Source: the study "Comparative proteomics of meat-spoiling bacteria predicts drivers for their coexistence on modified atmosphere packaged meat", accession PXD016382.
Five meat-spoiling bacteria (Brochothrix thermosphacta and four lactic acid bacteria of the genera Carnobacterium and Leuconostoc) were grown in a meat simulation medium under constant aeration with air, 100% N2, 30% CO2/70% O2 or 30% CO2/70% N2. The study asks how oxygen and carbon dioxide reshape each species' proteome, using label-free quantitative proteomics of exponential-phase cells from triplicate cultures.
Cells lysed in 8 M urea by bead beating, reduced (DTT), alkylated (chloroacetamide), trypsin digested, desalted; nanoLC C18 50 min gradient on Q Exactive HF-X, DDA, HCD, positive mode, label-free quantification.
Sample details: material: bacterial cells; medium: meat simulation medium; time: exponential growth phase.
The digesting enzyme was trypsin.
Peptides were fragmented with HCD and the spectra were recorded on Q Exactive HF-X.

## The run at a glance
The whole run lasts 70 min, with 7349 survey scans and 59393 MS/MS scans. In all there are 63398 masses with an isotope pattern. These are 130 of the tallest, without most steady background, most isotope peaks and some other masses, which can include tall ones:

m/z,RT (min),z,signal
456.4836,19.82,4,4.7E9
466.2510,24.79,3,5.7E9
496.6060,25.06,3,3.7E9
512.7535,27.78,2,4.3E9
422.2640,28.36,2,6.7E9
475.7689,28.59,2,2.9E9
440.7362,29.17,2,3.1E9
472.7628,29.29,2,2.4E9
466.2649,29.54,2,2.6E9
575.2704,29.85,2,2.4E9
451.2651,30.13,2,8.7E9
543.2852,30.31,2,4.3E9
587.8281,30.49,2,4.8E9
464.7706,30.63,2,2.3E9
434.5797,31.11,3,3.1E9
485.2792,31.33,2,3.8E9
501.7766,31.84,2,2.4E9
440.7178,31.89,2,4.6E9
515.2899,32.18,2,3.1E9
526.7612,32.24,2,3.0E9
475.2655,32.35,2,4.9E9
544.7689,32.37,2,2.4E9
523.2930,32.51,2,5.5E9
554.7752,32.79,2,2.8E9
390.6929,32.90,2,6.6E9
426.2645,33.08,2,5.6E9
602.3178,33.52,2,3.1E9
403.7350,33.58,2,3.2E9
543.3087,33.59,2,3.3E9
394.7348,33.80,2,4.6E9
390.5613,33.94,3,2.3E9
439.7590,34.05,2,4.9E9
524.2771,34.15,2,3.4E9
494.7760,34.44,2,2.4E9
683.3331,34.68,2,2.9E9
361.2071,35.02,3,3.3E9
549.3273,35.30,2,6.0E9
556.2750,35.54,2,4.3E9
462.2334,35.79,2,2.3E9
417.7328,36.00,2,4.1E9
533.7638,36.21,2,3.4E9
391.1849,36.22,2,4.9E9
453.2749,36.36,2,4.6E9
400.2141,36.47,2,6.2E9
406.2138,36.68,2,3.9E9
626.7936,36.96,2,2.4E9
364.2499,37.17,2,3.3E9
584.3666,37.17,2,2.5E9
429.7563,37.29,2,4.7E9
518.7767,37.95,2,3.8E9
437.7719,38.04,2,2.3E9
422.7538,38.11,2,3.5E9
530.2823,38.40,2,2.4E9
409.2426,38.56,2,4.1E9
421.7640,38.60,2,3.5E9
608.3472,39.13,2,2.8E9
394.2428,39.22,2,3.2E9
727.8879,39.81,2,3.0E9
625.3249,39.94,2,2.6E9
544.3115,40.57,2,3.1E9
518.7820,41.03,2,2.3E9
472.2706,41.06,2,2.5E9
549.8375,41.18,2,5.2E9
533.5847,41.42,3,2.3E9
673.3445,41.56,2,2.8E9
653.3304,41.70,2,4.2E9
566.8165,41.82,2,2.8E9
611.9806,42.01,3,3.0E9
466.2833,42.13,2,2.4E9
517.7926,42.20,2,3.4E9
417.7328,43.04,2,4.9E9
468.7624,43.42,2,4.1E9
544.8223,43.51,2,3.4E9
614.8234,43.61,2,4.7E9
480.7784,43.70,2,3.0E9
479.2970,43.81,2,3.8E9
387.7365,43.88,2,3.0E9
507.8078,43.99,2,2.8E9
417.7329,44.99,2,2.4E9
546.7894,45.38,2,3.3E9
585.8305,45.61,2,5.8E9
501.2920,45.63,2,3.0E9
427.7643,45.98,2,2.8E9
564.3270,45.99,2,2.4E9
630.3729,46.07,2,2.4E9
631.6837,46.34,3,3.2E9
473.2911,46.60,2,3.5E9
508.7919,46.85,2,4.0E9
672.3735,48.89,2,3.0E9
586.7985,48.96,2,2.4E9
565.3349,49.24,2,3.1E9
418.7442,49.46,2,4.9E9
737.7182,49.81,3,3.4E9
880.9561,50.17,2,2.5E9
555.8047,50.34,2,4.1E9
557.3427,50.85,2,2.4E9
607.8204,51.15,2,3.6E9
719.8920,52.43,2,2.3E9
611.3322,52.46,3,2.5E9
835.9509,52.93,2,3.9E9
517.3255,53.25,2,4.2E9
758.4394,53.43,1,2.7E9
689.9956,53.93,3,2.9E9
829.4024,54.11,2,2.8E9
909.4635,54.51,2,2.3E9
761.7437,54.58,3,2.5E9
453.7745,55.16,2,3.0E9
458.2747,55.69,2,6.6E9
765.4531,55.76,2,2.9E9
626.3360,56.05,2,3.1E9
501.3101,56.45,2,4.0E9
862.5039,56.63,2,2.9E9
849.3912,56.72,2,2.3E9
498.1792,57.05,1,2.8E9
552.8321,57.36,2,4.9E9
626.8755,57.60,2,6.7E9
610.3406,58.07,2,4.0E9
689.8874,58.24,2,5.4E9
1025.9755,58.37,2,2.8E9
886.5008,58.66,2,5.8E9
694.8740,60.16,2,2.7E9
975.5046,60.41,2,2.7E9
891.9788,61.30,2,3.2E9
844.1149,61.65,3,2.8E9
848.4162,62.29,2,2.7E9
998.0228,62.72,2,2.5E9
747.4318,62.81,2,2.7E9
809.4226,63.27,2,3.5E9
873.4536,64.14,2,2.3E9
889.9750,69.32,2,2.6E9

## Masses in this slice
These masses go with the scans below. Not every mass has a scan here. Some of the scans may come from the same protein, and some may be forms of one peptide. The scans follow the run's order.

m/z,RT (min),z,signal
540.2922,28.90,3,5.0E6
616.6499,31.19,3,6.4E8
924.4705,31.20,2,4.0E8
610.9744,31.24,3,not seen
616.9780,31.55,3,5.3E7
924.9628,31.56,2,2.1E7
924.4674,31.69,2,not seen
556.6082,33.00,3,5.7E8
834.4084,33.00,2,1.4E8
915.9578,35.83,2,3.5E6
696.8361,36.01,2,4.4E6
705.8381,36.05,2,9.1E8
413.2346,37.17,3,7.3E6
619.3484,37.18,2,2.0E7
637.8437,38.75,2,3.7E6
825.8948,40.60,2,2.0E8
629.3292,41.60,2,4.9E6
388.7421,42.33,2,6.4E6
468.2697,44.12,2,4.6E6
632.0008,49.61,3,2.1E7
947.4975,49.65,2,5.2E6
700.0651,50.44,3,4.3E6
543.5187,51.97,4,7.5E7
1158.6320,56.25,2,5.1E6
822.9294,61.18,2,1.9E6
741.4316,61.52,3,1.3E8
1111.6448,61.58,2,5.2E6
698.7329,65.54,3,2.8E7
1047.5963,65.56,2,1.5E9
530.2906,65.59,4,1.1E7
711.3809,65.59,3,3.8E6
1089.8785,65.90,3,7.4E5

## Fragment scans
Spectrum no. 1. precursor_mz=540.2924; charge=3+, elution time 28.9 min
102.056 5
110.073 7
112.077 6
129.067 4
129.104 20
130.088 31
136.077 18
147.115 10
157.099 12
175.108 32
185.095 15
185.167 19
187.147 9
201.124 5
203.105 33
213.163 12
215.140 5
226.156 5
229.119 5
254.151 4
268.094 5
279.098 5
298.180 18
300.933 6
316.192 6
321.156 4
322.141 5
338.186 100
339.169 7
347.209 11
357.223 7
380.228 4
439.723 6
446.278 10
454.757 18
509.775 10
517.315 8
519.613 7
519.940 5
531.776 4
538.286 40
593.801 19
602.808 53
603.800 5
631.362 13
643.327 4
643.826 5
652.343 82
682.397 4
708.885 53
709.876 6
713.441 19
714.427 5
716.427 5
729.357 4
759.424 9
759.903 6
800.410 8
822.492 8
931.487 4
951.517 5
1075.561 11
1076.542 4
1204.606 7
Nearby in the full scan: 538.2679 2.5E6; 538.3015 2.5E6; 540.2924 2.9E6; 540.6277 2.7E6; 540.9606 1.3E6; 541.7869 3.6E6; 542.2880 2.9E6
Matched peaks: 102.06 (Imm-E) | 175.11 (a2) | 185.10 (b2-H2O) | 185.17 (int IV-CO) | 187.15 (int TI-CO) | 203.11 (b2) | 213.16 (int IV) | 215.14 (int TI) | 298.18 (b3-H2O) | 316.19 (b3) | 347.21 (y3) | 380.23 (y7++) | 446.28 (y4) | 509.78 (y10++) | 517.32 (y5) | 538.29 (y11++) | 593.80 (y12-H2O++) | 602.81 (y12++) | 631.36 (y6) | 643.83 (y13-NH3++) | 652.34 (y13++) | 708.89 (y14++) | 1075.56 (y11) | 1204.61 (y12)
Putative peptide: TTIVEGSGDKNAVATR
How sure: 0.99

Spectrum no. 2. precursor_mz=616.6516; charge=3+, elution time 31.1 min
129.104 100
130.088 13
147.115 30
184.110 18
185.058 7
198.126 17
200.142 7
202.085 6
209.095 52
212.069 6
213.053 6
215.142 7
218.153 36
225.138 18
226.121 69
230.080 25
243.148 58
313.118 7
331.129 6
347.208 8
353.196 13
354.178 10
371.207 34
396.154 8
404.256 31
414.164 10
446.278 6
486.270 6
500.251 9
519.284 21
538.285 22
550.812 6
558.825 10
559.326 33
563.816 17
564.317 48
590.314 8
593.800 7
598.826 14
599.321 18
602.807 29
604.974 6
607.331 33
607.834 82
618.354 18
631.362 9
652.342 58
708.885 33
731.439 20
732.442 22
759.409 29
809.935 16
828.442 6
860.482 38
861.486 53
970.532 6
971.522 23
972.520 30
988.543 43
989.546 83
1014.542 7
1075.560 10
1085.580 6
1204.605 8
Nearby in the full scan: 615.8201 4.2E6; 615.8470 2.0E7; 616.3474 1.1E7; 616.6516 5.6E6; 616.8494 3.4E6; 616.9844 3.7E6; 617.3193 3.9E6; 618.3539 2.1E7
Relative to scan 1, the neutral mass is about 229.08 Da heavier. Shared peaks include scan 1's y4, y6, y11, y11++, y12, y12++, y13++ and y14++.
Matched peaks: 202.09 (a2) | 212.07 (b2-H2O) | 213.05 (b2-NH3) | 230.08 (b2) | 313.12 (b3-H2O) | 331.13 (b3) | 347.21 (y3) | 414.16 (b4-H2O) | 446.28 (y4) | 538.29 (y11++) | 593.80 (y12-H2O++) | 602.81 (y12++) | 631.36 (y6) | 652.34 (y13++) | 708.89 (y14++) | 759.41 (y15++) | 809.94 (y16++) | 1075.56 (y11) | 1204.61 (y12)
Putative peptide: DNTTIVEGSGDKNAVATR
How sure: 0.99

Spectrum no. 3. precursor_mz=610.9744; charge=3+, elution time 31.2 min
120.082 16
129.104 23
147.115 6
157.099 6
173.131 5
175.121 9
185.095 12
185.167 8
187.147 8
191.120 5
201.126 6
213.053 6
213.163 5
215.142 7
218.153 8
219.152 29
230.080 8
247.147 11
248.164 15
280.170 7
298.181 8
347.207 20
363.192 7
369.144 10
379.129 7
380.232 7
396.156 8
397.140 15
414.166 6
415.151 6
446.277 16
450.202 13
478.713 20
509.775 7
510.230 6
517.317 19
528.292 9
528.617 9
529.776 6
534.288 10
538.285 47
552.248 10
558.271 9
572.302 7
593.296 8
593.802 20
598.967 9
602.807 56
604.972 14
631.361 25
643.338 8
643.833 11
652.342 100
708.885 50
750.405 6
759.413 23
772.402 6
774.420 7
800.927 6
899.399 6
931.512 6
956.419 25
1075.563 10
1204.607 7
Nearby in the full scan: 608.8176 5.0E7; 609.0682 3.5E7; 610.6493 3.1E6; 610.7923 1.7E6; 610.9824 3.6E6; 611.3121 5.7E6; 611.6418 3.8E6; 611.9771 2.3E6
Relative to scan 2, this peptide measures about 17.03 Da lighter. Recurring here: scan 2's y6, y11, y11++, y12, y12++, y13++, y14++ and y15++. Moved by the same mass: that scan's b2 to 213.05.
Matched peaks: 175.12 (y1) | 185.17 (int IV-CO) | 187.15 (int TI-CO) | 213.05 (b2) | 213.16 (int IV) | 215.14 (int TI) | 347.21 (y3) | 380.23 (y7++) | 397.14 (b4-H2O) | 415.15 (b4) | 446.28 (y4) | 509.78 (y10++) | 510.23 (b5-H2O) | 517.32 (y5) | 529.78 (y11-NH3++) | 538.29 (y11++) | 593.80 (y12-H2O++) | 602.81 (y12++) | 604.97 (precursor-H2O+++) | 631.36 (y6) | 643.34 (y13-H2O++) | 643.83 (y13-NH3++) | 652.34 (y13++) | 708.89 (y14++) | 750.41 (y15-H2O++) | 759.41 (y15++) | 800.93 (y16-H2O++) | 931.51 (y9) | 1075.56 (y11) | 1204.61 (y12)
Putative peptide: DN[-17.0265]TTIVEGSGDKNAVATR
How sure: 0.65

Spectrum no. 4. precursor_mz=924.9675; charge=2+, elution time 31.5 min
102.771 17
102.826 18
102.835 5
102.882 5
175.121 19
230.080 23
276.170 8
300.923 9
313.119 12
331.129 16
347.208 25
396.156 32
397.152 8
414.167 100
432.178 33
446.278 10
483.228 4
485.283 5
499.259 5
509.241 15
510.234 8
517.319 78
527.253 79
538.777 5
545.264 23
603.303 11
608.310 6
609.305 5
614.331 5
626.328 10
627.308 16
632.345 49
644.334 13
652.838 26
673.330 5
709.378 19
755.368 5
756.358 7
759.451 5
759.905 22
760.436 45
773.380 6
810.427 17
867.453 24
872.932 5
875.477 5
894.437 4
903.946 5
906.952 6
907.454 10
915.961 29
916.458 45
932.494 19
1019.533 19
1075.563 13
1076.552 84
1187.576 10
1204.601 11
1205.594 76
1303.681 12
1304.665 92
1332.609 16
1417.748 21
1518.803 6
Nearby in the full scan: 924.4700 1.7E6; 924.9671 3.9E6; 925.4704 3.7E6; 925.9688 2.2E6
Relative to scan 2, the neutral mass is about 0.99 Da heavier. Shared peaks include that scan's b2, b3, y3 and y4. Shifted by that mass, divided by the ion's charge: scan 2's y6 to 632.35, y11 to 1076.55, y11++ to 538.78, y12 to 1205.59, y12++ to 603.30.
Matched peaks: 175.12 (y1) | 230.08 (b2) | 276.17 (y2) | 313.12 (b3-H2O) | 331.13 (b3) | 347.21 (y3) | 414.17 (b4-H2O) | 432.18 (b4) | 446.28 (y4) | 517.32 (y5) | 527.25 (b5-H2O) | 538.78 (y11++) | 545.26 (b5) | 603.30 (y12++) | 614.33 (y6-H2O) | 626.33 (b6-H2O) | 627.31 (b6-NH3) | 632.35 (y6) | 644.33 (b6) | 652.84 (y13++) | 709.38 (y14++) | 755.37 (b7-H2O) | 756.36 (b7-NH3) | 759.91 (y15++) | 760.44 (y7) | 773.38 (b7) | 810.43 (y16++) | 867.45 (y17++) | 875.48 (y8) | 915.96 (precursor-H2O++) | 916.46 (precursor-NH3++) | 932.49 (y9) | 1019.53 (y10) | 1076.55 (y11) | 1187.58 (y12-H2O) | 1205.59 (y12) | 1304.67 (y13) | 1332.61 (b13) | 1417.75 (y14) | 1518.80 (y15)
Putative peptide: DNTTIVEGSGDKN[+0.9840]AVATR
How sure: 0.99

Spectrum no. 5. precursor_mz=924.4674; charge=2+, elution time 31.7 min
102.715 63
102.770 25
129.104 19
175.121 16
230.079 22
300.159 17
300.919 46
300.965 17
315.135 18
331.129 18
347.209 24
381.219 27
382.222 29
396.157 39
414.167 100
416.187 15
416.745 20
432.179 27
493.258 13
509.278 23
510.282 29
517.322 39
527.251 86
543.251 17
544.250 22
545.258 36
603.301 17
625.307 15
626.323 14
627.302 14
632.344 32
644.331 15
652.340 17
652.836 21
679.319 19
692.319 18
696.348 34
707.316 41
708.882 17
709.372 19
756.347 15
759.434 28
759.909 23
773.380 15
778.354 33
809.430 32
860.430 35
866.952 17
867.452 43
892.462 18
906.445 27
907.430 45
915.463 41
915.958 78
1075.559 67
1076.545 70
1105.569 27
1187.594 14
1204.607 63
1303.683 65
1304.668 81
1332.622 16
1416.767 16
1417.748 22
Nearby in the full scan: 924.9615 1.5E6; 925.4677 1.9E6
Same neutral mass as scan 2, at another charge. The peaks in common include scan 2's b2, b3, y3, y11, y12, y13++ and y14++.
Matched peaks: 175.12 (y1) | 230.08 (b2) | 331.13 (b3) | 347.21 (y3) | 414.17 (b4-H2O) | 432.18 (b4) | 517.32 (y5) | 527.25 (b5-H2O) | 545.26 (b5) | 626.32 (b6-H2O) | 627.30 (b6-NH3) | 644.33 (b6) | 652.34 (y13++) | 708.88 (y14++) | 756.35 (b7-NH3) | 773.38 (b7) | 866.95 (y17++) | 915.46 (precursor-H2O++) | 915.96 (precursor-NH3++) | 1075.56 (y11) | 1187.59 (y12-NH3) | 1204.61 (y12) | 1303.68 (y13) | 1416.77 (y14)
Putative peptide: DNTTIVEGSGDKNAVATR
How sure: 0.99

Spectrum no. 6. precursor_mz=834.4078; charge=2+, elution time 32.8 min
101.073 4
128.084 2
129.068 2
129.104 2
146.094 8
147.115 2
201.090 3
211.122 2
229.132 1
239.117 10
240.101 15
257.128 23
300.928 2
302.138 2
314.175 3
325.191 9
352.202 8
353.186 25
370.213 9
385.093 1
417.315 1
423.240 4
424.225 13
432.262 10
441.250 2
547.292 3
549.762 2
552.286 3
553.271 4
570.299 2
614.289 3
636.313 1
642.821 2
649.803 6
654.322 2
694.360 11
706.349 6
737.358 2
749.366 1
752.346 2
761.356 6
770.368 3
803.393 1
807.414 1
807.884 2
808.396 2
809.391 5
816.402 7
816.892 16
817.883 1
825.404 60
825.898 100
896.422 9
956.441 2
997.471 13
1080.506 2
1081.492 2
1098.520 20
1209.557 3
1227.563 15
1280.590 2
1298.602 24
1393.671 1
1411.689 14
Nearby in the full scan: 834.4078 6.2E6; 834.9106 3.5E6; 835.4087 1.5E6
Matched peaks: 101.07 (a1) | 129.10 (y1-H2O) | 147.12 (y1) | 201.09 (int AE) | 229.13 (a2) | 239.12 (b2-H2O) | 240.10 (b2-NH3) | 257.13 (b2) | 302.14 (int AET) | 314.18 (int IAE) | 352.20 (b3-H2O) | 353.19 (b3-NH3) | 370.21 (b3) | 423.24 (b4-H2O) | 424.23 (b4-NH3) | 432.26 (y3) | 441.25 (b4) | 547.29 (y4) | 549.76 (y9++) | 552.29 (b5-H2O) | 553.27 (b5-NH3) | 570.30 (b5) | 614.29 (y10++) | 649.80 (y11++) | 654.32 (b6-NH3) | 694.36 (y5) | 706.35 (y12++) | 752.35 (b13-H2O++) | 761.36 (b13++) | 809.39 (y6) | 825.40 (precursor-H2O++) | 825.90 (precursor-NH3++) | 896.42 (y7) | 956.44 (b9-H2O) | 997.47 (y8) | 1080.51 (y9-H2O) | 1081.49 (y9-NH3) | 1098.52 (y9) | 1209.56 (y10-H2O) | 1227.56 (y10) | 1280.59 (y11-H2O) | 1298.60 (y11) | 1393.67 (y12-H2O) | 1411.69 (y12)
Putative peptide: QQIAETTSDFDREK
How sure: 0.99

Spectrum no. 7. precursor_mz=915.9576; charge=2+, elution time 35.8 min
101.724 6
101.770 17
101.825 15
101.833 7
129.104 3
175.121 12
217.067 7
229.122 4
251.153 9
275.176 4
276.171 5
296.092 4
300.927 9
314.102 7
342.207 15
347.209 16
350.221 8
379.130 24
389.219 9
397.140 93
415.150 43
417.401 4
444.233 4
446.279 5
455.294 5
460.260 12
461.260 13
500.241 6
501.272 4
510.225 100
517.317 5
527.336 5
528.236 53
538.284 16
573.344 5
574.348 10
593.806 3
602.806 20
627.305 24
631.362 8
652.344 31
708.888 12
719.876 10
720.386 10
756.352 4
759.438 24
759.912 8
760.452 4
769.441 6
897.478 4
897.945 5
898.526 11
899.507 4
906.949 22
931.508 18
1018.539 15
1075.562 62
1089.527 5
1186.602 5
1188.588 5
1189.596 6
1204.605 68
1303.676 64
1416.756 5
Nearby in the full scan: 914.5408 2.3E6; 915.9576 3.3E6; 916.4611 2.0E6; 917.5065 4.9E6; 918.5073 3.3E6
Against scan 5, the neutral mass is about 17.02 Da lighter. The peaks in common include scan 5's y3, y5, y11, y12, y13, y13++, y14 and y14++. Shifted by that mass: scan 5's b3 to 314.10, b4 to 415.15, b5 to 528.24, b6 to 627.31, b7 to 756.35.
Matched peaks: 175.12 (y1) | 229.12 (int VE) | 276.17 (y2) | 296.09 (b3-H2O) | 314.10 (b3) | 342.21 (int IVE) | 347.21 (y3) | 397.14 (b4-H2O) | 415.15 (b4) | 446.28 (y4) | 500.24 (a5) | 510.23 (b5-H2O) | 517.32 (y5) | 528.24 (b5) | 538.28 (y11++) | 593.81 (y12-H2O++) | 602.81 (y12++) | 627.31 (b6) | 631.36 (y6) | 652.34 (y13++) | 708.89 (y14++) | 756.35 (b7) | 906.95 (precursor-H2O++) | 931.51 (y9) | 1018.54 (y10) | 1075.56 (y11) | 1186.60 (y12-H2O) | 1204.61 (y12) | 1303.68 (y13) | 1416.76 (y14)
Putative peptide: DN[-17.0265]TTIVEGSGDKNAVATR
How sure: 0.70

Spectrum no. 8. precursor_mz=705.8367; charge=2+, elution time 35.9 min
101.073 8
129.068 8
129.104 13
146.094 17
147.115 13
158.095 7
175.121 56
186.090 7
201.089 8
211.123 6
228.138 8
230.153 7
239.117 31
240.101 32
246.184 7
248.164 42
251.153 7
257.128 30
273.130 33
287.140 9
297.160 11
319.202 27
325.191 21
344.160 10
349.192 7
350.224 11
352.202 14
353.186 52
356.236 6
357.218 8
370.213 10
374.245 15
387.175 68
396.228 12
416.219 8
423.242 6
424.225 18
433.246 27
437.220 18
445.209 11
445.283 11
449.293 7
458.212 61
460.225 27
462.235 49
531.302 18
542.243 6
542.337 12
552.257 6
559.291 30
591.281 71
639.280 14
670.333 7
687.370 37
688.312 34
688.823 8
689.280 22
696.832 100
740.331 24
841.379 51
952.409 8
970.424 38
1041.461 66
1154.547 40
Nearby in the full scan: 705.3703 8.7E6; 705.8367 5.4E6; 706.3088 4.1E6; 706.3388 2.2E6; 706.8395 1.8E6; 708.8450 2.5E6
Compared with scan 6, this peptide measures about 257.14 Da lighter. The peaks in common include scan 6's b2 and b3. Moved by the same mass: scan 6's y3 to 175.12 (y1 here), y5 to 437.22 (y3 here), y7 to 639.28 (y5 here), y8 to 740.33 (y6 here), y9 to 841.38 (y7 here).
Matched peaks: 101.07 (a1) | 158.10 (y1-NH3) | 175.12 (y1) | 201.09 (int AE) | 239.12 (b2-H2O) | 240.10 (b2-NH3) | 257.13 (b2) | 352.20 (b3-H2O) | 353.19 (b3-NH3) | 370.21 (b3) | 423.24 (b4-H2O) | 424.23 (b4-NH3) | 437.22 (y3) | 639.28 (y5) | 696.83 (precursor-H2O++) | 740.33 (y6) | 841.38 (y7) | 952.41 (y8-H2O) | 970.42 (y8) | 1041.46 (y9) | 1154.55 (y10)
Putative peptide: QQIAETTSDFDR
How sure: 0.99

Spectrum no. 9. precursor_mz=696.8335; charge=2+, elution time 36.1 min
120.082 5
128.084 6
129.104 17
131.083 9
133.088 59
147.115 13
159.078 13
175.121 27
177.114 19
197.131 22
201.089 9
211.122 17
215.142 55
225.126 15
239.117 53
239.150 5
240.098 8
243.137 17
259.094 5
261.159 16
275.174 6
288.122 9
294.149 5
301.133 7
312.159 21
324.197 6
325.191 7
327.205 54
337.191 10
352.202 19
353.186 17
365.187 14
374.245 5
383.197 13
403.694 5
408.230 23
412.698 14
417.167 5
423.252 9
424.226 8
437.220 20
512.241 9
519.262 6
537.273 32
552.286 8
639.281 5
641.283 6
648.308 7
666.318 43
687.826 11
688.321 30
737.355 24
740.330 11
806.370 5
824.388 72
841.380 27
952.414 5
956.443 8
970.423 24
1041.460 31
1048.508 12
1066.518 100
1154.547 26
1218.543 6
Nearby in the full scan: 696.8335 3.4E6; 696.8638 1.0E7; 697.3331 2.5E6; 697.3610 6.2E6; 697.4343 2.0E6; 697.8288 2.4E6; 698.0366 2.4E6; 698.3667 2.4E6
Matched peaks: nothing assigned
Putative peptide: unassigned

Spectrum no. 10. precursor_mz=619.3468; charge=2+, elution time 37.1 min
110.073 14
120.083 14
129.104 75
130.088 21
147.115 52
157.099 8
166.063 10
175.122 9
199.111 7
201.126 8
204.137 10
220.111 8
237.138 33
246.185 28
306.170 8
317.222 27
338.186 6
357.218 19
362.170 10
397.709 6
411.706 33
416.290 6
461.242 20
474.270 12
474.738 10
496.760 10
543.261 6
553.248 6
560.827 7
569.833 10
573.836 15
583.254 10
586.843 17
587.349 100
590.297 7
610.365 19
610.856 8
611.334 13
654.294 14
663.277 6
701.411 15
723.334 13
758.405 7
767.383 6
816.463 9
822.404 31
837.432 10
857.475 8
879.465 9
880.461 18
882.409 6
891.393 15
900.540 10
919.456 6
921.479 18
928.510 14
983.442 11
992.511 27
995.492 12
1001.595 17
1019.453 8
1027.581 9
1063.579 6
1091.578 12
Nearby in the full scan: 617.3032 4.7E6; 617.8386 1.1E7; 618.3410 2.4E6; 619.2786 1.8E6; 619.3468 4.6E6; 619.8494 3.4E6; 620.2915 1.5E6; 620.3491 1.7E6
Matched peaks: 120.08 (Imm-F) | 129.10 (y1-H2O) | 130.09 (y1-NH3) | 147.12 (y1) | 246.19 (y2) | 317.22 (y3) | 362.17 (b6++) | 411.71 (b7++) | 416.29 (y4) | 461.24 (b8++) | 496.76 (b9++) | 587.35 (precursor-CH4SO++) | 723.33 (b6) | 758.41 (b7-CH4SO) | 822.40 (b7) | 857.48 (b8-CH4SO) | 921.48 (b8) | 928.51 (b9-CH4SO) | 992.51 (b9) | 1027.58 (b10-CH4SO) | 1063.58 (a10) | 1091.58 (b10)
Putative peptide: M[+15.9949]RGTFNVVAVK
How sure: 0.99
Looks chimeric with: GVVTDITSSGM[+15.9949]R (2+, m/z 619.82): 157.10 (b2) | 175.12 (y1) | 357.22 (b4) | 553.25 (y5) | 654.29 (y6) | 767.38 (y7) | 882.41 (y8)

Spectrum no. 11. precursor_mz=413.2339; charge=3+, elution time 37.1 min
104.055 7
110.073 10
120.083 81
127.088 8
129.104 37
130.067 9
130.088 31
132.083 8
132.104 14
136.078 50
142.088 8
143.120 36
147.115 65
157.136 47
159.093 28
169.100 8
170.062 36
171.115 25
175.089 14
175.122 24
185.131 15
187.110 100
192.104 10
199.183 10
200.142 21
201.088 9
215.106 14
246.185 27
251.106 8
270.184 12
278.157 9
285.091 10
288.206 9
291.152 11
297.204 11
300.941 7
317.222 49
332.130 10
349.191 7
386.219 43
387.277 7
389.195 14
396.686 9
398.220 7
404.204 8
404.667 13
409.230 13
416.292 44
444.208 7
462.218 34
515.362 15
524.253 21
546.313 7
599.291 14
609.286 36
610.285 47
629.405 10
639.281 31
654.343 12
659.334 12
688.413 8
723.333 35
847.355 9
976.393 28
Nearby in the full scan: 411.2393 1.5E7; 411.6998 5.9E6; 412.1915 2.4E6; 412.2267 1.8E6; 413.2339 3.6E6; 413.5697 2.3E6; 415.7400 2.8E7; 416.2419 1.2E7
Same neutral mass as scan 10, in a different charge state and at about the same time. Recurring here: that scan's b6, y1, y2, y3 and y4.
Matched peaks: 104.06 (Imm-M) | 120.08 (Imm-F) | 129.10 (y1-H2O) | 130.09 (y1-NH3) | 147.12 (y1) | 246.19 (y2) | 270.18 (int VVA) | 317.22 (y3) | 398.22 (b4-CH4SO) | 416.29 (y4) | 444.21 (b4-H2O) | 462.22 (b4) | 515.36 (y5) | 609.29 (b5) | 629.41 (y6) | 659.33 (b6-CH4SO) | 723.33 (b6)
Putative peptide: M[+15.9949]RGTFNVVAVK
How sure: 0.99

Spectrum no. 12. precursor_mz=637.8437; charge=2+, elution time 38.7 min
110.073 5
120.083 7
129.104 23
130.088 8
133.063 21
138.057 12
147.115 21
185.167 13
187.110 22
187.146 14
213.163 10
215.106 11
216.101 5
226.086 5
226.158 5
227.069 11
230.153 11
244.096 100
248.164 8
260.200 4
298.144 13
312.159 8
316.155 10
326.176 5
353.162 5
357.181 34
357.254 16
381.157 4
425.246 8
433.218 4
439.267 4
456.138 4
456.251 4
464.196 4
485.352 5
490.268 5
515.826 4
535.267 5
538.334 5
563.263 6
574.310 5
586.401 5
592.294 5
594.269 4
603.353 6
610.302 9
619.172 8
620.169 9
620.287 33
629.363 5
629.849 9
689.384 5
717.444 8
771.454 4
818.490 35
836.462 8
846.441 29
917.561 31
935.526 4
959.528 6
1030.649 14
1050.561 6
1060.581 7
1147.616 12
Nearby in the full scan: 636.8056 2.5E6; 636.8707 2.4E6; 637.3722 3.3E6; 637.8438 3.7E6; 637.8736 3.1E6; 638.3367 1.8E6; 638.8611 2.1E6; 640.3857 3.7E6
Matched peaks: 129.10 (y1-H2O) | 130.09 (y1-NH3) | 147.12 (y1) | 187.11 (a2) | 215.11 (b2) | 298.14 (b3-H2O) | 316.16 (b3) | 490.27 (y5) | 603.35 (y6) | 846.44 (y8) | 959.53 (y9) | 1060.58 (y10)
Putative peptide: DVTIDQLGQASK
How sure: 0.99
Looks chimeric with: KPDVFAIQETK (2+, m/z 638.36): 226.16 (b2) | 248.16 (y2) | 771.45 (b7) | 836.46 (y7) | 935.53 (y8) | 1050.56 (y9) | 1147.62 (y10)

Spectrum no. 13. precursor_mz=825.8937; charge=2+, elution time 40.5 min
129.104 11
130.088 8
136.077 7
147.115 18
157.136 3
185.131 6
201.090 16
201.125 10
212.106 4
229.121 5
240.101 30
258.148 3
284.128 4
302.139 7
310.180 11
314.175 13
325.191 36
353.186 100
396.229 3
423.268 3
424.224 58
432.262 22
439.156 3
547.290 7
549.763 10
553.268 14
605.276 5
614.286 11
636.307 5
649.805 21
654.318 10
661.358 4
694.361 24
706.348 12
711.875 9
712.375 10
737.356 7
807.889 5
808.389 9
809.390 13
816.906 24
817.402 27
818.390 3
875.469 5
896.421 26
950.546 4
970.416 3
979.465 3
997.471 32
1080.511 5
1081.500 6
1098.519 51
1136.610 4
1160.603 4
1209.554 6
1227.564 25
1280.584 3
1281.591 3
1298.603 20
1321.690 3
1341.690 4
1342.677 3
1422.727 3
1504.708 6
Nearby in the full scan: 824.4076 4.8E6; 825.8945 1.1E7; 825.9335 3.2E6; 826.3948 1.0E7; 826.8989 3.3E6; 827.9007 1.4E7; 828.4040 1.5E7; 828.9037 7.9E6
Against scan 6, the neutral mass is about 17.03 Da lighter. Recurring here: that scan's y8, y9, y9++, y10, y10++, y11, y11++ and y12++. Moved by the same mass: scan 6's b2 to 240.10, b3 to 353.19, b4 to 424.22, b5 to 553.27.
Matched peaks: 129.10 (y1-H2O) | 130.09 (y1-NH3) | 147.12 (y1) | 157.14 (int IA-CO) | 185.13 (int IA) | 201.09 (int AE) | 212.11 (a2) | 240.10 (b2) | 258.15 (y2-H2O) | 284.13 (int AET-H2O) | 302.14 (int AET) | 314.18 (int IAE) | 325.19 (a3) | 353.19 (b3) | 396.23 (a4) | 424.22 (b4) | 432.26 (y3) | 547.29 (y4) | 549.76 (y9++) | 553.27 (b5) | 605.28 (y10-H2O++) | 614.29 (y10++) | 636.31 (b6-H2O) | 649.81 (y11++) | 654.32 (b6) | 694.36 (y5) | 706.35 (y12++) | 737.36 (b7-H2O) | 809.39 (y6) | 896.42 (y7) | 979.47 (y8-H2O) | 997.47 (y8) | 1080.51 (y9-H2O) | 1081.50 (y9-NH3) | 1098.52 (y9) | 1209.55 (y10-H2O) | 1227.56 (y10) | 1280.58 (y11-H2O) | 1281.59 (y11-H2O iso1) | 1298.60 (y11)
Putative peptide: [-17.0265]-QQIAETTSDFDREK
How sure: 0.99

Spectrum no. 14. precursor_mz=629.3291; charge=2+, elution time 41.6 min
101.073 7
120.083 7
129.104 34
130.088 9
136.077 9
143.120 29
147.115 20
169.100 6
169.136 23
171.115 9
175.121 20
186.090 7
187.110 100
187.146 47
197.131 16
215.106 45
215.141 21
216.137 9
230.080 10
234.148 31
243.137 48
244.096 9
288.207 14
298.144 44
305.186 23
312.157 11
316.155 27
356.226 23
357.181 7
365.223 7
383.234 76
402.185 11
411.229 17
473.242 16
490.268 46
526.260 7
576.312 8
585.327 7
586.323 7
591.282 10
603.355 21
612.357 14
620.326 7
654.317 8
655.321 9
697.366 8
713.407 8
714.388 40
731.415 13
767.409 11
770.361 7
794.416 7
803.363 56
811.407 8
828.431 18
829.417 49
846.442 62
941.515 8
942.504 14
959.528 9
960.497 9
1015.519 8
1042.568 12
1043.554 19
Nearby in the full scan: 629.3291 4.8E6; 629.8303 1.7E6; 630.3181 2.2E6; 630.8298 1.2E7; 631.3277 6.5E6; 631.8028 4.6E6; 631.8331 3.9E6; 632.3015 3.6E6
Matched peaks: nothing assigned
Putative peptide: unassigned

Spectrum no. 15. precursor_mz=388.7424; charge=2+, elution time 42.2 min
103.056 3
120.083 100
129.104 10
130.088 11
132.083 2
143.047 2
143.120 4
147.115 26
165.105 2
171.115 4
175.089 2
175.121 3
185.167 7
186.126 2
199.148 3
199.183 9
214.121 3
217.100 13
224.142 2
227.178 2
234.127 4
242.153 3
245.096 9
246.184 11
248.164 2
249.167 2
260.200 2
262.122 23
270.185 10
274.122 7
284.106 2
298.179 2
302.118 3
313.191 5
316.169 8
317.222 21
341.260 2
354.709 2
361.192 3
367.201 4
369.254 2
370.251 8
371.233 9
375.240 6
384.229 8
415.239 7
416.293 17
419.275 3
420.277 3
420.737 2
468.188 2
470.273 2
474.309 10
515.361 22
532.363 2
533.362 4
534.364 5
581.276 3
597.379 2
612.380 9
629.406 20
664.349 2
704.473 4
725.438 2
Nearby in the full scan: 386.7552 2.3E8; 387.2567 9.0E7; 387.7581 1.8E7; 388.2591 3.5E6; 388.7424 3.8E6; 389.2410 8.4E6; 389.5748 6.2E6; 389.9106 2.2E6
Compared with scan 10, the neutral mass is about 461.21 Da lighter. Shared peaks include that scan's y1, y2, y3 and y4. Moved by the same mass: that scan's b6 to 262.12 (b2 here), b7 to 361.19 (b3 here).
Matched peaks: 120.08 (Imm-F) | 129.10 (y1-H2O) | 130.09 (y1-NH3) | 143.12 (int VA-CO) | 147.12 (y1) | 171.12 (int VA) | 186.13 (int NV-CO) | 199.15 (int VV) | 214.12 (int NV) | 234.13 (a2) | 245.10 (b2-NH3) | 246.18 (y2) | 262.12 (b2) | 270.19 (int VVA) | 313.19 (int NVV) | 317.22 (y3) | 361.19 (b3) | 369.25 (int VVAV) | 384.23 (int NVVA) | 416.29 (y4) | 515.36 (y5) | 612.38 (y6-NH3) | 629.41 (y6)
Putative peptide: FNVVAVK
How sure: 0.99

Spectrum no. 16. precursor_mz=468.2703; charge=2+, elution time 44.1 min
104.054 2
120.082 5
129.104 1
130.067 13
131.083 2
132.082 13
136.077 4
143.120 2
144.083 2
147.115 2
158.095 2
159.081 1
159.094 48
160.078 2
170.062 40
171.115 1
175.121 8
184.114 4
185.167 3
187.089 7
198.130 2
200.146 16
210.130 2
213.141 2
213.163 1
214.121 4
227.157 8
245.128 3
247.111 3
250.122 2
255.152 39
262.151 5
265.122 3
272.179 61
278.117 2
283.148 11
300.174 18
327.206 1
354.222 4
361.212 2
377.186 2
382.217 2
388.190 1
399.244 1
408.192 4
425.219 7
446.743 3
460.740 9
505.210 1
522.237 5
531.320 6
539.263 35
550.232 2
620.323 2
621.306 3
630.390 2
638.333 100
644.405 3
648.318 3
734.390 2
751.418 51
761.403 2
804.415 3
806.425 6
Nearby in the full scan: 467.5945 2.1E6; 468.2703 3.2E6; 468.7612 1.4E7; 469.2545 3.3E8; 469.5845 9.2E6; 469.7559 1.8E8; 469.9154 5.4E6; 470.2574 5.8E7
Matched peaks: nothing assigned
Putative peptide: no peptide assigned

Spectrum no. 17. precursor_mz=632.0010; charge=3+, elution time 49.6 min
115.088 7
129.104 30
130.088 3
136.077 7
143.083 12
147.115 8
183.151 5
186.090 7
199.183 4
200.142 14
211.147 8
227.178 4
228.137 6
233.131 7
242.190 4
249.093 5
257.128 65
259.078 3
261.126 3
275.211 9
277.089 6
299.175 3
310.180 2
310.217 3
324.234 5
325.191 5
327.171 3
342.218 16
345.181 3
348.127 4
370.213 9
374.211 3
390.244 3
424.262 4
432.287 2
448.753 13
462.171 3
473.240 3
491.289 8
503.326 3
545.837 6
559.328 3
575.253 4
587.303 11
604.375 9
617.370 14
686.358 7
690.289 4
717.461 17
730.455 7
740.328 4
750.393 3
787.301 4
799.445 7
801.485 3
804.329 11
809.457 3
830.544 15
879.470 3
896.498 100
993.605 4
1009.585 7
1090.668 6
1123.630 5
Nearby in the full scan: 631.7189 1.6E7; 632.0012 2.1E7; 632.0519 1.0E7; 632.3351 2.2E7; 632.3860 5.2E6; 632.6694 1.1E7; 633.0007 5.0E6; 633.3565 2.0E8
Matched peaks: 129.10 (y1-H2O) | 130.09 (y1-NH3) | 136.08 (Imm-Y) | 147.12 (y1) | 249.09 (a2) | 259.08 (b2-H2O) | 275.21 (y2) | 277.09 (b2) | 299.18 (int ANL) | 327.17 (int TDK-H2O) | 345.18 (int TDK) | 348.13 (b3) | 374.21 (int PYI) | 390.24 (y3) | 462.17 (b4) | 491.29 (y4) | 503.33 (int YILI) | 545.84 (y9++) | 575.25 (b5) | 604.38 (y5) | 690.29 (b6) | 717.46 (y6) | 740.33 (b7-CH4SO) | 787.30 (b7-NH3) | 804.33 (b7) | 809.46 (y14++) | 830.54 (y7) | 993.61 (y8) | 1090.67 (y9)
Putative peptide: M[+15.9949]EANLDNPYILITDKK
How sure: 0.99

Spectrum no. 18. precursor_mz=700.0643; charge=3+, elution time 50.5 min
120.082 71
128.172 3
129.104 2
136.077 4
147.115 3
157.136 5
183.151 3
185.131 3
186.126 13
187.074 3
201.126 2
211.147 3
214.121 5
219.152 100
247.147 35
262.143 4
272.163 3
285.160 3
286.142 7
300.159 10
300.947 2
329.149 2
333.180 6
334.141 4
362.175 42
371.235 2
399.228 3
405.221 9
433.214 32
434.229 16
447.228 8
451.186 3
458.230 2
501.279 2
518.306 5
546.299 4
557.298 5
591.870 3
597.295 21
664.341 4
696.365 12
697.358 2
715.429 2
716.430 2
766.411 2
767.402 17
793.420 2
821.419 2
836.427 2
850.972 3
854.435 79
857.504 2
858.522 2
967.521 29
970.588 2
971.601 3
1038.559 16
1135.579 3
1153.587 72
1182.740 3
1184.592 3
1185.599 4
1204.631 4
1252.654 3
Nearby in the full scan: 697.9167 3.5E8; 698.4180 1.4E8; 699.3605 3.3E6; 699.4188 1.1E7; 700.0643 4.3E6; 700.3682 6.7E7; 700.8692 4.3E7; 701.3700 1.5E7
Matched peaks: 157.14 (a2) | 185.13 (b2) | 850.97 (y16++) | 1204.63 (y11)
Putative peptide: LAGGVAVINVGAATETELKER
How sure: 0.60

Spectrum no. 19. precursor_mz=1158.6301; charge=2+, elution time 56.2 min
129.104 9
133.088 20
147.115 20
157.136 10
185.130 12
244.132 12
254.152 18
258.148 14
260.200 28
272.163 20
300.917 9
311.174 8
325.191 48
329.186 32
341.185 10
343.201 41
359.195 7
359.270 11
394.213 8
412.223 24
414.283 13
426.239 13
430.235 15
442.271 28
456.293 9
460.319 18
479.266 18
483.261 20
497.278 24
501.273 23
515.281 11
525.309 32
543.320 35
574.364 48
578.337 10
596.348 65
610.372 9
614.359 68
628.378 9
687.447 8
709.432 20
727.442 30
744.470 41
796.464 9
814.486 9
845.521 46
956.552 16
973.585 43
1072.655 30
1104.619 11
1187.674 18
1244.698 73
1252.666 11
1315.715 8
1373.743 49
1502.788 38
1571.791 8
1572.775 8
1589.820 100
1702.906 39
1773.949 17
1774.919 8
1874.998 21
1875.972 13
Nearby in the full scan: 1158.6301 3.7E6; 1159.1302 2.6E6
Matched peaks: 129.10 (y1-H2O) | 147.12 (y1) | 157.14 (a2) | 185.13 (b2) | 254.15 (b3-H2O) | 258.15 (int SAV) | 260.20 (y2) | 272.16 (b3) | 311.17 (int VQT-H2O) | 325.19 (b4-H2O) | 329.19 (int VQT) | 343.20 (b4) | 359.20 (int SAVT) | 359.27 (y3) | 442.27 (b5) | 460.32 (y4) | 525.31 (b6-H2O) | 543.32 (b6) | 574.36 (y5) | 596.35 (b7-H2O) | 614.36 (b7) | 687.45 (y6) | 709.43 (b8-H2O) | 727.44 (b8) | 744.47 (y7) | 796.46 (b9-H2O) | 845.52 (y8) | 956.55 (y9-NH3) | 973.59 (y9) | 1072.66 (y10) | 1187.67 (y11) | 1244.70 (y12) | 1373.74 (y13) | 1502.79 (y14) | 1589.82 (y15) | 1702.91 (y16) | 1773.95 (y17) | 1875.00 (y18)
Putative peptide: AISAVTALSEEGDVQTGINTVIK
How sure: 0.99

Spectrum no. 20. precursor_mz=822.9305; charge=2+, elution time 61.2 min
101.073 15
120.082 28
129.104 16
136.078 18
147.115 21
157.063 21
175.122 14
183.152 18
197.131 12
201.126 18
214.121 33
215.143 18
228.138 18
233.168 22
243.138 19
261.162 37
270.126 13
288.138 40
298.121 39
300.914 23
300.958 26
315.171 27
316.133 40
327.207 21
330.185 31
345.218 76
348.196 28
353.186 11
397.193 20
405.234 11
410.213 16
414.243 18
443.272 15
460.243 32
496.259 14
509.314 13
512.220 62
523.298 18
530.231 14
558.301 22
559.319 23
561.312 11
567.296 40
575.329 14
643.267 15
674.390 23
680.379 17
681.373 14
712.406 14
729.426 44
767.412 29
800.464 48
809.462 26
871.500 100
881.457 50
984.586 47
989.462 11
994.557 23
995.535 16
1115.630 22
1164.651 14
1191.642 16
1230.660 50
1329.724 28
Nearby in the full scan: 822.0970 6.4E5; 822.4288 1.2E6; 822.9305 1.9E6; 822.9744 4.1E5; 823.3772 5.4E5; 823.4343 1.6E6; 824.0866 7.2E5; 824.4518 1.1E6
Matched peaks: 129.10 (y1-H2O) | 147.12 (y1) | 288.14 (a2) | 298.12 (b2-H2O) | 316.13 (b2) | 327.21 (y3-H2O) | 345.22 (y3) | 397.19 (b3-H2O) | 460.24 (y4) | 512.22 (b4-H2O) | 530.23 (b4) | 559.32 (y5) | 643.27 (b5-H2O) | 729.43 (y7) | 800.46 (y8) | 871.50 (y9) | 984.59 (y10) | 1115.63 (y11) | 1230.66 (y12) | 1329.72 (y13)
Putative peptide: EWVDMIAAGIVDPTK
How sure: 0.99

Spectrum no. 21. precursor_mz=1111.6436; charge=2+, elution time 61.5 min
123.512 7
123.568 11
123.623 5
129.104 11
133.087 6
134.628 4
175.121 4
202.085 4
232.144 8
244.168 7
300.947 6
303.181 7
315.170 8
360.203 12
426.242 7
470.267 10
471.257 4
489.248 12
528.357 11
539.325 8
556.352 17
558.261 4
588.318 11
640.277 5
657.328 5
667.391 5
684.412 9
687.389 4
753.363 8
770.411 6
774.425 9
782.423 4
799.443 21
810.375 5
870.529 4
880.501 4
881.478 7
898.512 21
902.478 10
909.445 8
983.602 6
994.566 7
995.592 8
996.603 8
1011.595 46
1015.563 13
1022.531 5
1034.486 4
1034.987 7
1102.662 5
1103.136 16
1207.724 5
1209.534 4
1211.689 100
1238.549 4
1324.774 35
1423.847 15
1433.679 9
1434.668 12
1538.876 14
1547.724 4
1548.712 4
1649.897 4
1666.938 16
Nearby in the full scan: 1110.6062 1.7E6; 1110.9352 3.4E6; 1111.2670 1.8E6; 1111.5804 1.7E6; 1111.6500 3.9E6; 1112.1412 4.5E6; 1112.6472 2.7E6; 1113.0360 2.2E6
Matched peaks: 175.12 (y1) | 202.09 (int SN) | 232.14 (y2) | 315.17 (int ISN) | 360.20 (y3) | 426.24 (b4-NH3) | 489.25 (y4) | 528.36 (a5) | 539.33 (b5-NH3) | 556.35 (b5) | 588.32 (y5) | 667.39 (b6-NH3) | 684.41 (b6) | 687.39 (y6) | 774.43 (y7) | 799.44 (b7) | 880.50 (b8-H2O) | 881.48 (b8-NH3) | 898.51 (b8) | 902.48 (y8) | 983.60 (a9) | 994.57 (b9-NH3) | 1011.60 (b9) | 1015.56 (y9) | 1103.14 (precursor-NH3++) | 1207.72 (b11) | 1211.69 (y11) | 1324.77 (y12) | 1423.85 (y13) | 1538.88 (y14) | 1649.90 (y15-NH3) | 1666.94 (y15)
Putative peptide: KISNIQDVLPVLQSVVEQGR
How sure: 0.99

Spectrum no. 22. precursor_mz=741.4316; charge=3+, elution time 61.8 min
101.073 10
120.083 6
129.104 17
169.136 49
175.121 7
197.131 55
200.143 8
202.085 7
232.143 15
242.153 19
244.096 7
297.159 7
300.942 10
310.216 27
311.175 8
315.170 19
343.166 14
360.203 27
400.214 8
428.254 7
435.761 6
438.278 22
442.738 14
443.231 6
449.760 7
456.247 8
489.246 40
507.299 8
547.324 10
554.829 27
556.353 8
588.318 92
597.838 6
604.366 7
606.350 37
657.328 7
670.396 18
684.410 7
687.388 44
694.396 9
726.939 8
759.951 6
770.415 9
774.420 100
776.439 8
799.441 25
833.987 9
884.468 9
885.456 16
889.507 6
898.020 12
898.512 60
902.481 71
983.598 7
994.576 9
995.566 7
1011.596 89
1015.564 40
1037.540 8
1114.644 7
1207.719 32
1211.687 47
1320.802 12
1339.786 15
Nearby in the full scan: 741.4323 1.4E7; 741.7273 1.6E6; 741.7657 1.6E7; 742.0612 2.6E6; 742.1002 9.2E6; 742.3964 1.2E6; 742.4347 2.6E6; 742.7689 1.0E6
Same neutral mass as scan 21, in a different charge state and at about the same time. The peaks in common include that scan's y3, y4, y5, y6, y7, y8, y9 and y11.
Matched peaks: 101.07 (Imm-Q) | 169.14 (int PV-CO) | 175.12 (y1) | 197.13 (int PV) | 202.09 (int SN) | 232.14 (y2) | 242.15 (int IQ) | 244.10 (int QD) | 297.16 (int ISN-H2O) | 310.22 (int VLP) | 315.17 (int ISN) | 343.17 (int QDV) | 360.20 (y3) | 428.25 (int ISNI) | 438.28 (int PVLQ) | 442.74 (y8-H2O++) | 443.23 (y8-NH3++) | 449.76 (b8++) | 489.25 (y4) | 554.83 (b10++) | 556.35 (b5) | 588.32 (y5) | 597.84 (y11-NH3++) | 604.37 (b11++) | 606.35 (y11++) | 684.41 (b6) | 687.39 (y6) | 774.42 (y7) | 799.44 (b7) | 884.47 (y8-H2O) | 885.46 (y8-NH3) | 898.51 (b8) | 902.48 (y8) | 983.60 (a9) | 994.58 (b9-NH3) | 1011.60 (b9) | 1015.56 (y9) | 1114.64 (y10) | 1207.72 (b11) | 1211.69 (y11) | 1320.80 (b12)
Putative peptide: KISNIQDVLPVLQSVVEQGR
How sure: 0.99

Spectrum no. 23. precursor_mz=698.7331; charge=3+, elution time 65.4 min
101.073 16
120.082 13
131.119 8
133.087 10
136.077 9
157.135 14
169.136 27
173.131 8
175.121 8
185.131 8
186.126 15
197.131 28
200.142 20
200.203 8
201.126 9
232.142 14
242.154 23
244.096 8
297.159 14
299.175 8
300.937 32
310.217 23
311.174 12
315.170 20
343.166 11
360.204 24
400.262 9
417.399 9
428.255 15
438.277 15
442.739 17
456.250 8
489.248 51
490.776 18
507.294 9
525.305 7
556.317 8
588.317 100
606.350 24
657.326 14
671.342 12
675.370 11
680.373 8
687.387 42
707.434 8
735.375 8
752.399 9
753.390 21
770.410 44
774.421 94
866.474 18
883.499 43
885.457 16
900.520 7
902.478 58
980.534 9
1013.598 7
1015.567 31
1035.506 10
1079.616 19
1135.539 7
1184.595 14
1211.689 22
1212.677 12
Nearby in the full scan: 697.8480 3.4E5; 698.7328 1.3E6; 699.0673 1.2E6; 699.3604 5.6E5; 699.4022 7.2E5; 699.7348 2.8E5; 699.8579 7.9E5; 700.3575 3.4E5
Against scan 21, this peptide measures about 128.10 Da lighter. Shared peaks include scan 21's y3, y4, y5, y6, y7, y8, y9 and y11. Moved by the same mass: scan 21's b5 to 428.26 (b4 here), b6 to 556.32 (b5 here), b7 to 671.34 (b6 here), b8 to 770.41 (b7 here), b9 to 883.50 (b8 here).
Matched peaks: 101.07 (Imm-Q) | 169.14 (int PV-CO) | 173.13 (a2) | 175.12 (y1) | 197.13 (int PV) | 201.13 (b2) | 232.14 (y2) | 242.15 (int IQ) | 244.10 (int QD) | 297.16 (b3-H2O) | 310.22 (int VLP) | 315.17 (b3) | 343.17 (int QDV) | 360.20 (y3) | 400.26 (a4) | 428.26 (b4) | 438.28 (int PVLQ) | 442.74 (y8-H2O++) | 456.25 (int IQDV) | 489.25 (y4) | 556.32 (b5) | 588.32 (y5) | 606.35 (y11++) | 671.34 (b6) | 687.39 (y6) | 752.40 (b7-H2O) | 753.39 (b7-NH3) | 770.41 (b7) | 774.42 (y7) | 866.47 (b8-NH3) | 883.50 (b8) | 885.46 (y8-NH3) | 902.48 (y8) | 1015.57 (y9) | 1079.62 (b10) | 1211.69 (y11)
Putative peptide: ISNIQDVLPVLQSVVEQGR
How sure: 0.99

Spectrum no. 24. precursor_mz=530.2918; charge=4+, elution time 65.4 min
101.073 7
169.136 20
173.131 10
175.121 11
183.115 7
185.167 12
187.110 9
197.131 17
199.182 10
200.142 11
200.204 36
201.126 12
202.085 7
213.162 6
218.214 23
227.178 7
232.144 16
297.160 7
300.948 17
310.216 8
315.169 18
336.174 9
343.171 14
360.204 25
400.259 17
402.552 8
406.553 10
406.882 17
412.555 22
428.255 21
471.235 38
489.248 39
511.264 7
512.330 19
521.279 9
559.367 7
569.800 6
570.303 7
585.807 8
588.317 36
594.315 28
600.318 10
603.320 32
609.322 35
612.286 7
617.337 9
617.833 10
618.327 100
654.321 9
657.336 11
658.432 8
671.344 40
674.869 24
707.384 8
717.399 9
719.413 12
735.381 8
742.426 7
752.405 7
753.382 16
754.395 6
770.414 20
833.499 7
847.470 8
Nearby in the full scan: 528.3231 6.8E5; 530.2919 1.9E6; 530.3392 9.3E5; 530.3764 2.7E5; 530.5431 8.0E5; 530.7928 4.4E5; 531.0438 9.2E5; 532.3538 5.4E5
Matched peaks: nothing assigned
Putative peptide: not identified

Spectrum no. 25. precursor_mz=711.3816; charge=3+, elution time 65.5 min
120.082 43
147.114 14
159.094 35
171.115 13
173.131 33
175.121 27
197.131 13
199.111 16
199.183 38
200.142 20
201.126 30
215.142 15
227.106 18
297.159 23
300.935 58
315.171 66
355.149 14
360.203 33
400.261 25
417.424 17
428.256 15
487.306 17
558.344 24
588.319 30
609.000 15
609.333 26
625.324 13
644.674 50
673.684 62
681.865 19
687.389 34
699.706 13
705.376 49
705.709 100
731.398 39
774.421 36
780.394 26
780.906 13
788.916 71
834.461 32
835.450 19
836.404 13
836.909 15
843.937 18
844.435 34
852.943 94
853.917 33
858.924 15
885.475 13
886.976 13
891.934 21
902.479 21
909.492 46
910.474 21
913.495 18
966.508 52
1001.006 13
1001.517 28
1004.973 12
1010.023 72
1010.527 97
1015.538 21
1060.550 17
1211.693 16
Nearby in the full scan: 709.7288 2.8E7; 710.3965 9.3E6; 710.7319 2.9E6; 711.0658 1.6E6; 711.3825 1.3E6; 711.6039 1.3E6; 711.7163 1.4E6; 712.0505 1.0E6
Matched peaks: nothing assigned
Putative peptide: none found

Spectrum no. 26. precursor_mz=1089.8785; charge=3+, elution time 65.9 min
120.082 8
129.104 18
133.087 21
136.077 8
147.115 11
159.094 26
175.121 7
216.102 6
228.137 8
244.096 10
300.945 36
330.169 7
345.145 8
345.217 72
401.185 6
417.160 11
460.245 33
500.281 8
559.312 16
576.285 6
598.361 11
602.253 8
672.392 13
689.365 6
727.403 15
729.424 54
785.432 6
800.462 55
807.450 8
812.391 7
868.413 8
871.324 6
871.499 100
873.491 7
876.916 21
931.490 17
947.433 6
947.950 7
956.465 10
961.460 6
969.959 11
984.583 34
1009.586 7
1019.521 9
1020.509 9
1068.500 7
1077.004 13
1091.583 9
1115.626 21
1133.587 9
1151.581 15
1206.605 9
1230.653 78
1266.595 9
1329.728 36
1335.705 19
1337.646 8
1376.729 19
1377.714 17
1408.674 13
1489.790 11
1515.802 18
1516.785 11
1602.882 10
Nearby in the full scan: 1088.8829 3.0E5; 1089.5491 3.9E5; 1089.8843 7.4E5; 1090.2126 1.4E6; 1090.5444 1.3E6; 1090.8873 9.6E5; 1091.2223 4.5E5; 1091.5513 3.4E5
Relative to scan 20, this peptide measures about 1622.77 Da heavier. The peaks in common include that scan's y5, y7, y8, y9, y10, y11, y12 and y13.
Matched peaks: 120.08 (Imm-F) | 129.10 (y1-H2O) | 136.08 (Imm-Y) | 147.12 (y1) | 159.09 (Imm-W) | 216.10 (int TN) | 228.14 (int QV) | 244.10 (int NE) | 345.15 (int TNE) | 345.22 (y3) | 401.19 (int WVD) | 460.25 (y4) | 559.31 (y5) | 576.29 (b10++) | 598.36 (b5) | 672.39 (y6) | 727.40 (b6) | 729.42 (y7) | 800.46 (y8) | 812.39 (b15++) | 868.41 (b16-NH3++) | 871.50 (y9) | 876.92 (b16++) | 931.49 (b8) | 961.46 (b17-NH3++) | 969.96 (b17++) | 984.58 (y10) | 1068.50 (b19-NH3++) | 1077.00 (b19++) | 1115.63 (y11) | 1133.59 (b10-H2O) | 1151.58 (b10) | 1230.65 (y12) | 1266.60 (b11) | 1329.73 (y13) | 1337.65 (b12) | 1408.67 (b13) | 1515.80 (y14)
Putative peptide: LKEQVEGFGYN[+0.9840]AATNEWVDMIAAGIVDPTK
How sure: 0.98

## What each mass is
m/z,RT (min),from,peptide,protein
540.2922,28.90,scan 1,TTIVEGSGDKNAVATR,groL
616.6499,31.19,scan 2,DNTTIVEGSGDKNAVATR,groL
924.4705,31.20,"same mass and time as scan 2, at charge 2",DNTTIVEGSGDKNAVATR,groL
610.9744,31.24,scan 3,DN[-17.0265]TTIVEGSGDKNAVATR (uncertain),"groL, if the peptide is right"
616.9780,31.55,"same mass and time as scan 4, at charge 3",DNTTIVEGSGDKN[+0.9840]AVATR,groL
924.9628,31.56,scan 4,DNTTIVEGSGDKN[+0.9840]AVATR,groL
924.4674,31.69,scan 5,DNTTIVEGSGDKNAVATR,groL
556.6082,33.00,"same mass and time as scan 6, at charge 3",QQIAETTSDFDREK,groL
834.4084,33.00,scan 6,QQIAETTSDFDREK,groL
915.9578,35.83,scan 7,DN[-17.0265]TTIVEGSGDKNAVATR (uncertain),"groL, if the peptide is right"
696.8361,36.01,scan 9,not assigned,-
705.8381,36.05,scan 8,QQIAETTSDFDR,groL
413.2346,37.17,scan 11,M[+15.9949]RGTFNVVAVK,groL
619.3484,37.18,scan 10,M[+15.9949]RGTFNVVAVK,groL
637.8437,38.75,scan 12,DVTIDQLGQASK,groL
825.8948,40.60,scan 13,[-17.0265]-QQIAETTSDFDREK,groL
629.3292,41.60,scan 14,not assigned,-
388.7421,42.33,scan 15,FNVVAVK,groL
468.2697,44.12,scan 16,not assigned,-
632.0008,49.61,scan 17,M[+15.9949]EANLDNPYILITDKK,groL
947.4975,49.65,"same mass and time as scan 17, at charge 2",M[+15.9949]EANLDNPYILITDKK,groL
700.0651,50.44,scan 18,LAGGVAVINVGAATETELKER (uncertain),"groL, if the peptide is right"
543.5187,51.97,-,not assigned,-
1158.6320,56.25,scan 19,AISAVTALSEEGDVQTGINTVIK,groL
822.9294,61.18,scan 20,EWVDMIAAGIVDPTK,groL
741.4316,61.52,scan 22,KISNIQDVLPVLQSVVEQGR,groL
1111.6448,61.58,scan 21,KISNIQDVLPVLQSVVEQGR,groL
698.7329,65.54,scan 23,ISNIQDVLPVLQSVVEQGR,groL
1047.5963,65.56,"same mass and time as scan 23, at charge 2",ISNIQDVLPVLQSVVEQGR,groL
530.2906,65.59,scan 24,not assigned,-
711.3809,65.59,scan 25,not assigned,-
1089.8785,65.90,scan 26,LKEQVEGFGYN[+0.9840]AATNEWVDMIAAGIVDPTK,groL

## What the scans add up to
- Scans 1, 2, 4, 5, 6, 8, 10, 11, 12, 13, 15, 17, 19, 20, 21, 22, 23 and 26: 13 peptides of Chaperonin GroEL (groL, A0A9Q3SX51). These scans cover residues 209-243, 265-275, 309-320, 326-343, 349-362, 420-442 and 466-495 of its 539 residues. Scans 3, 7 and 18 may belong here too.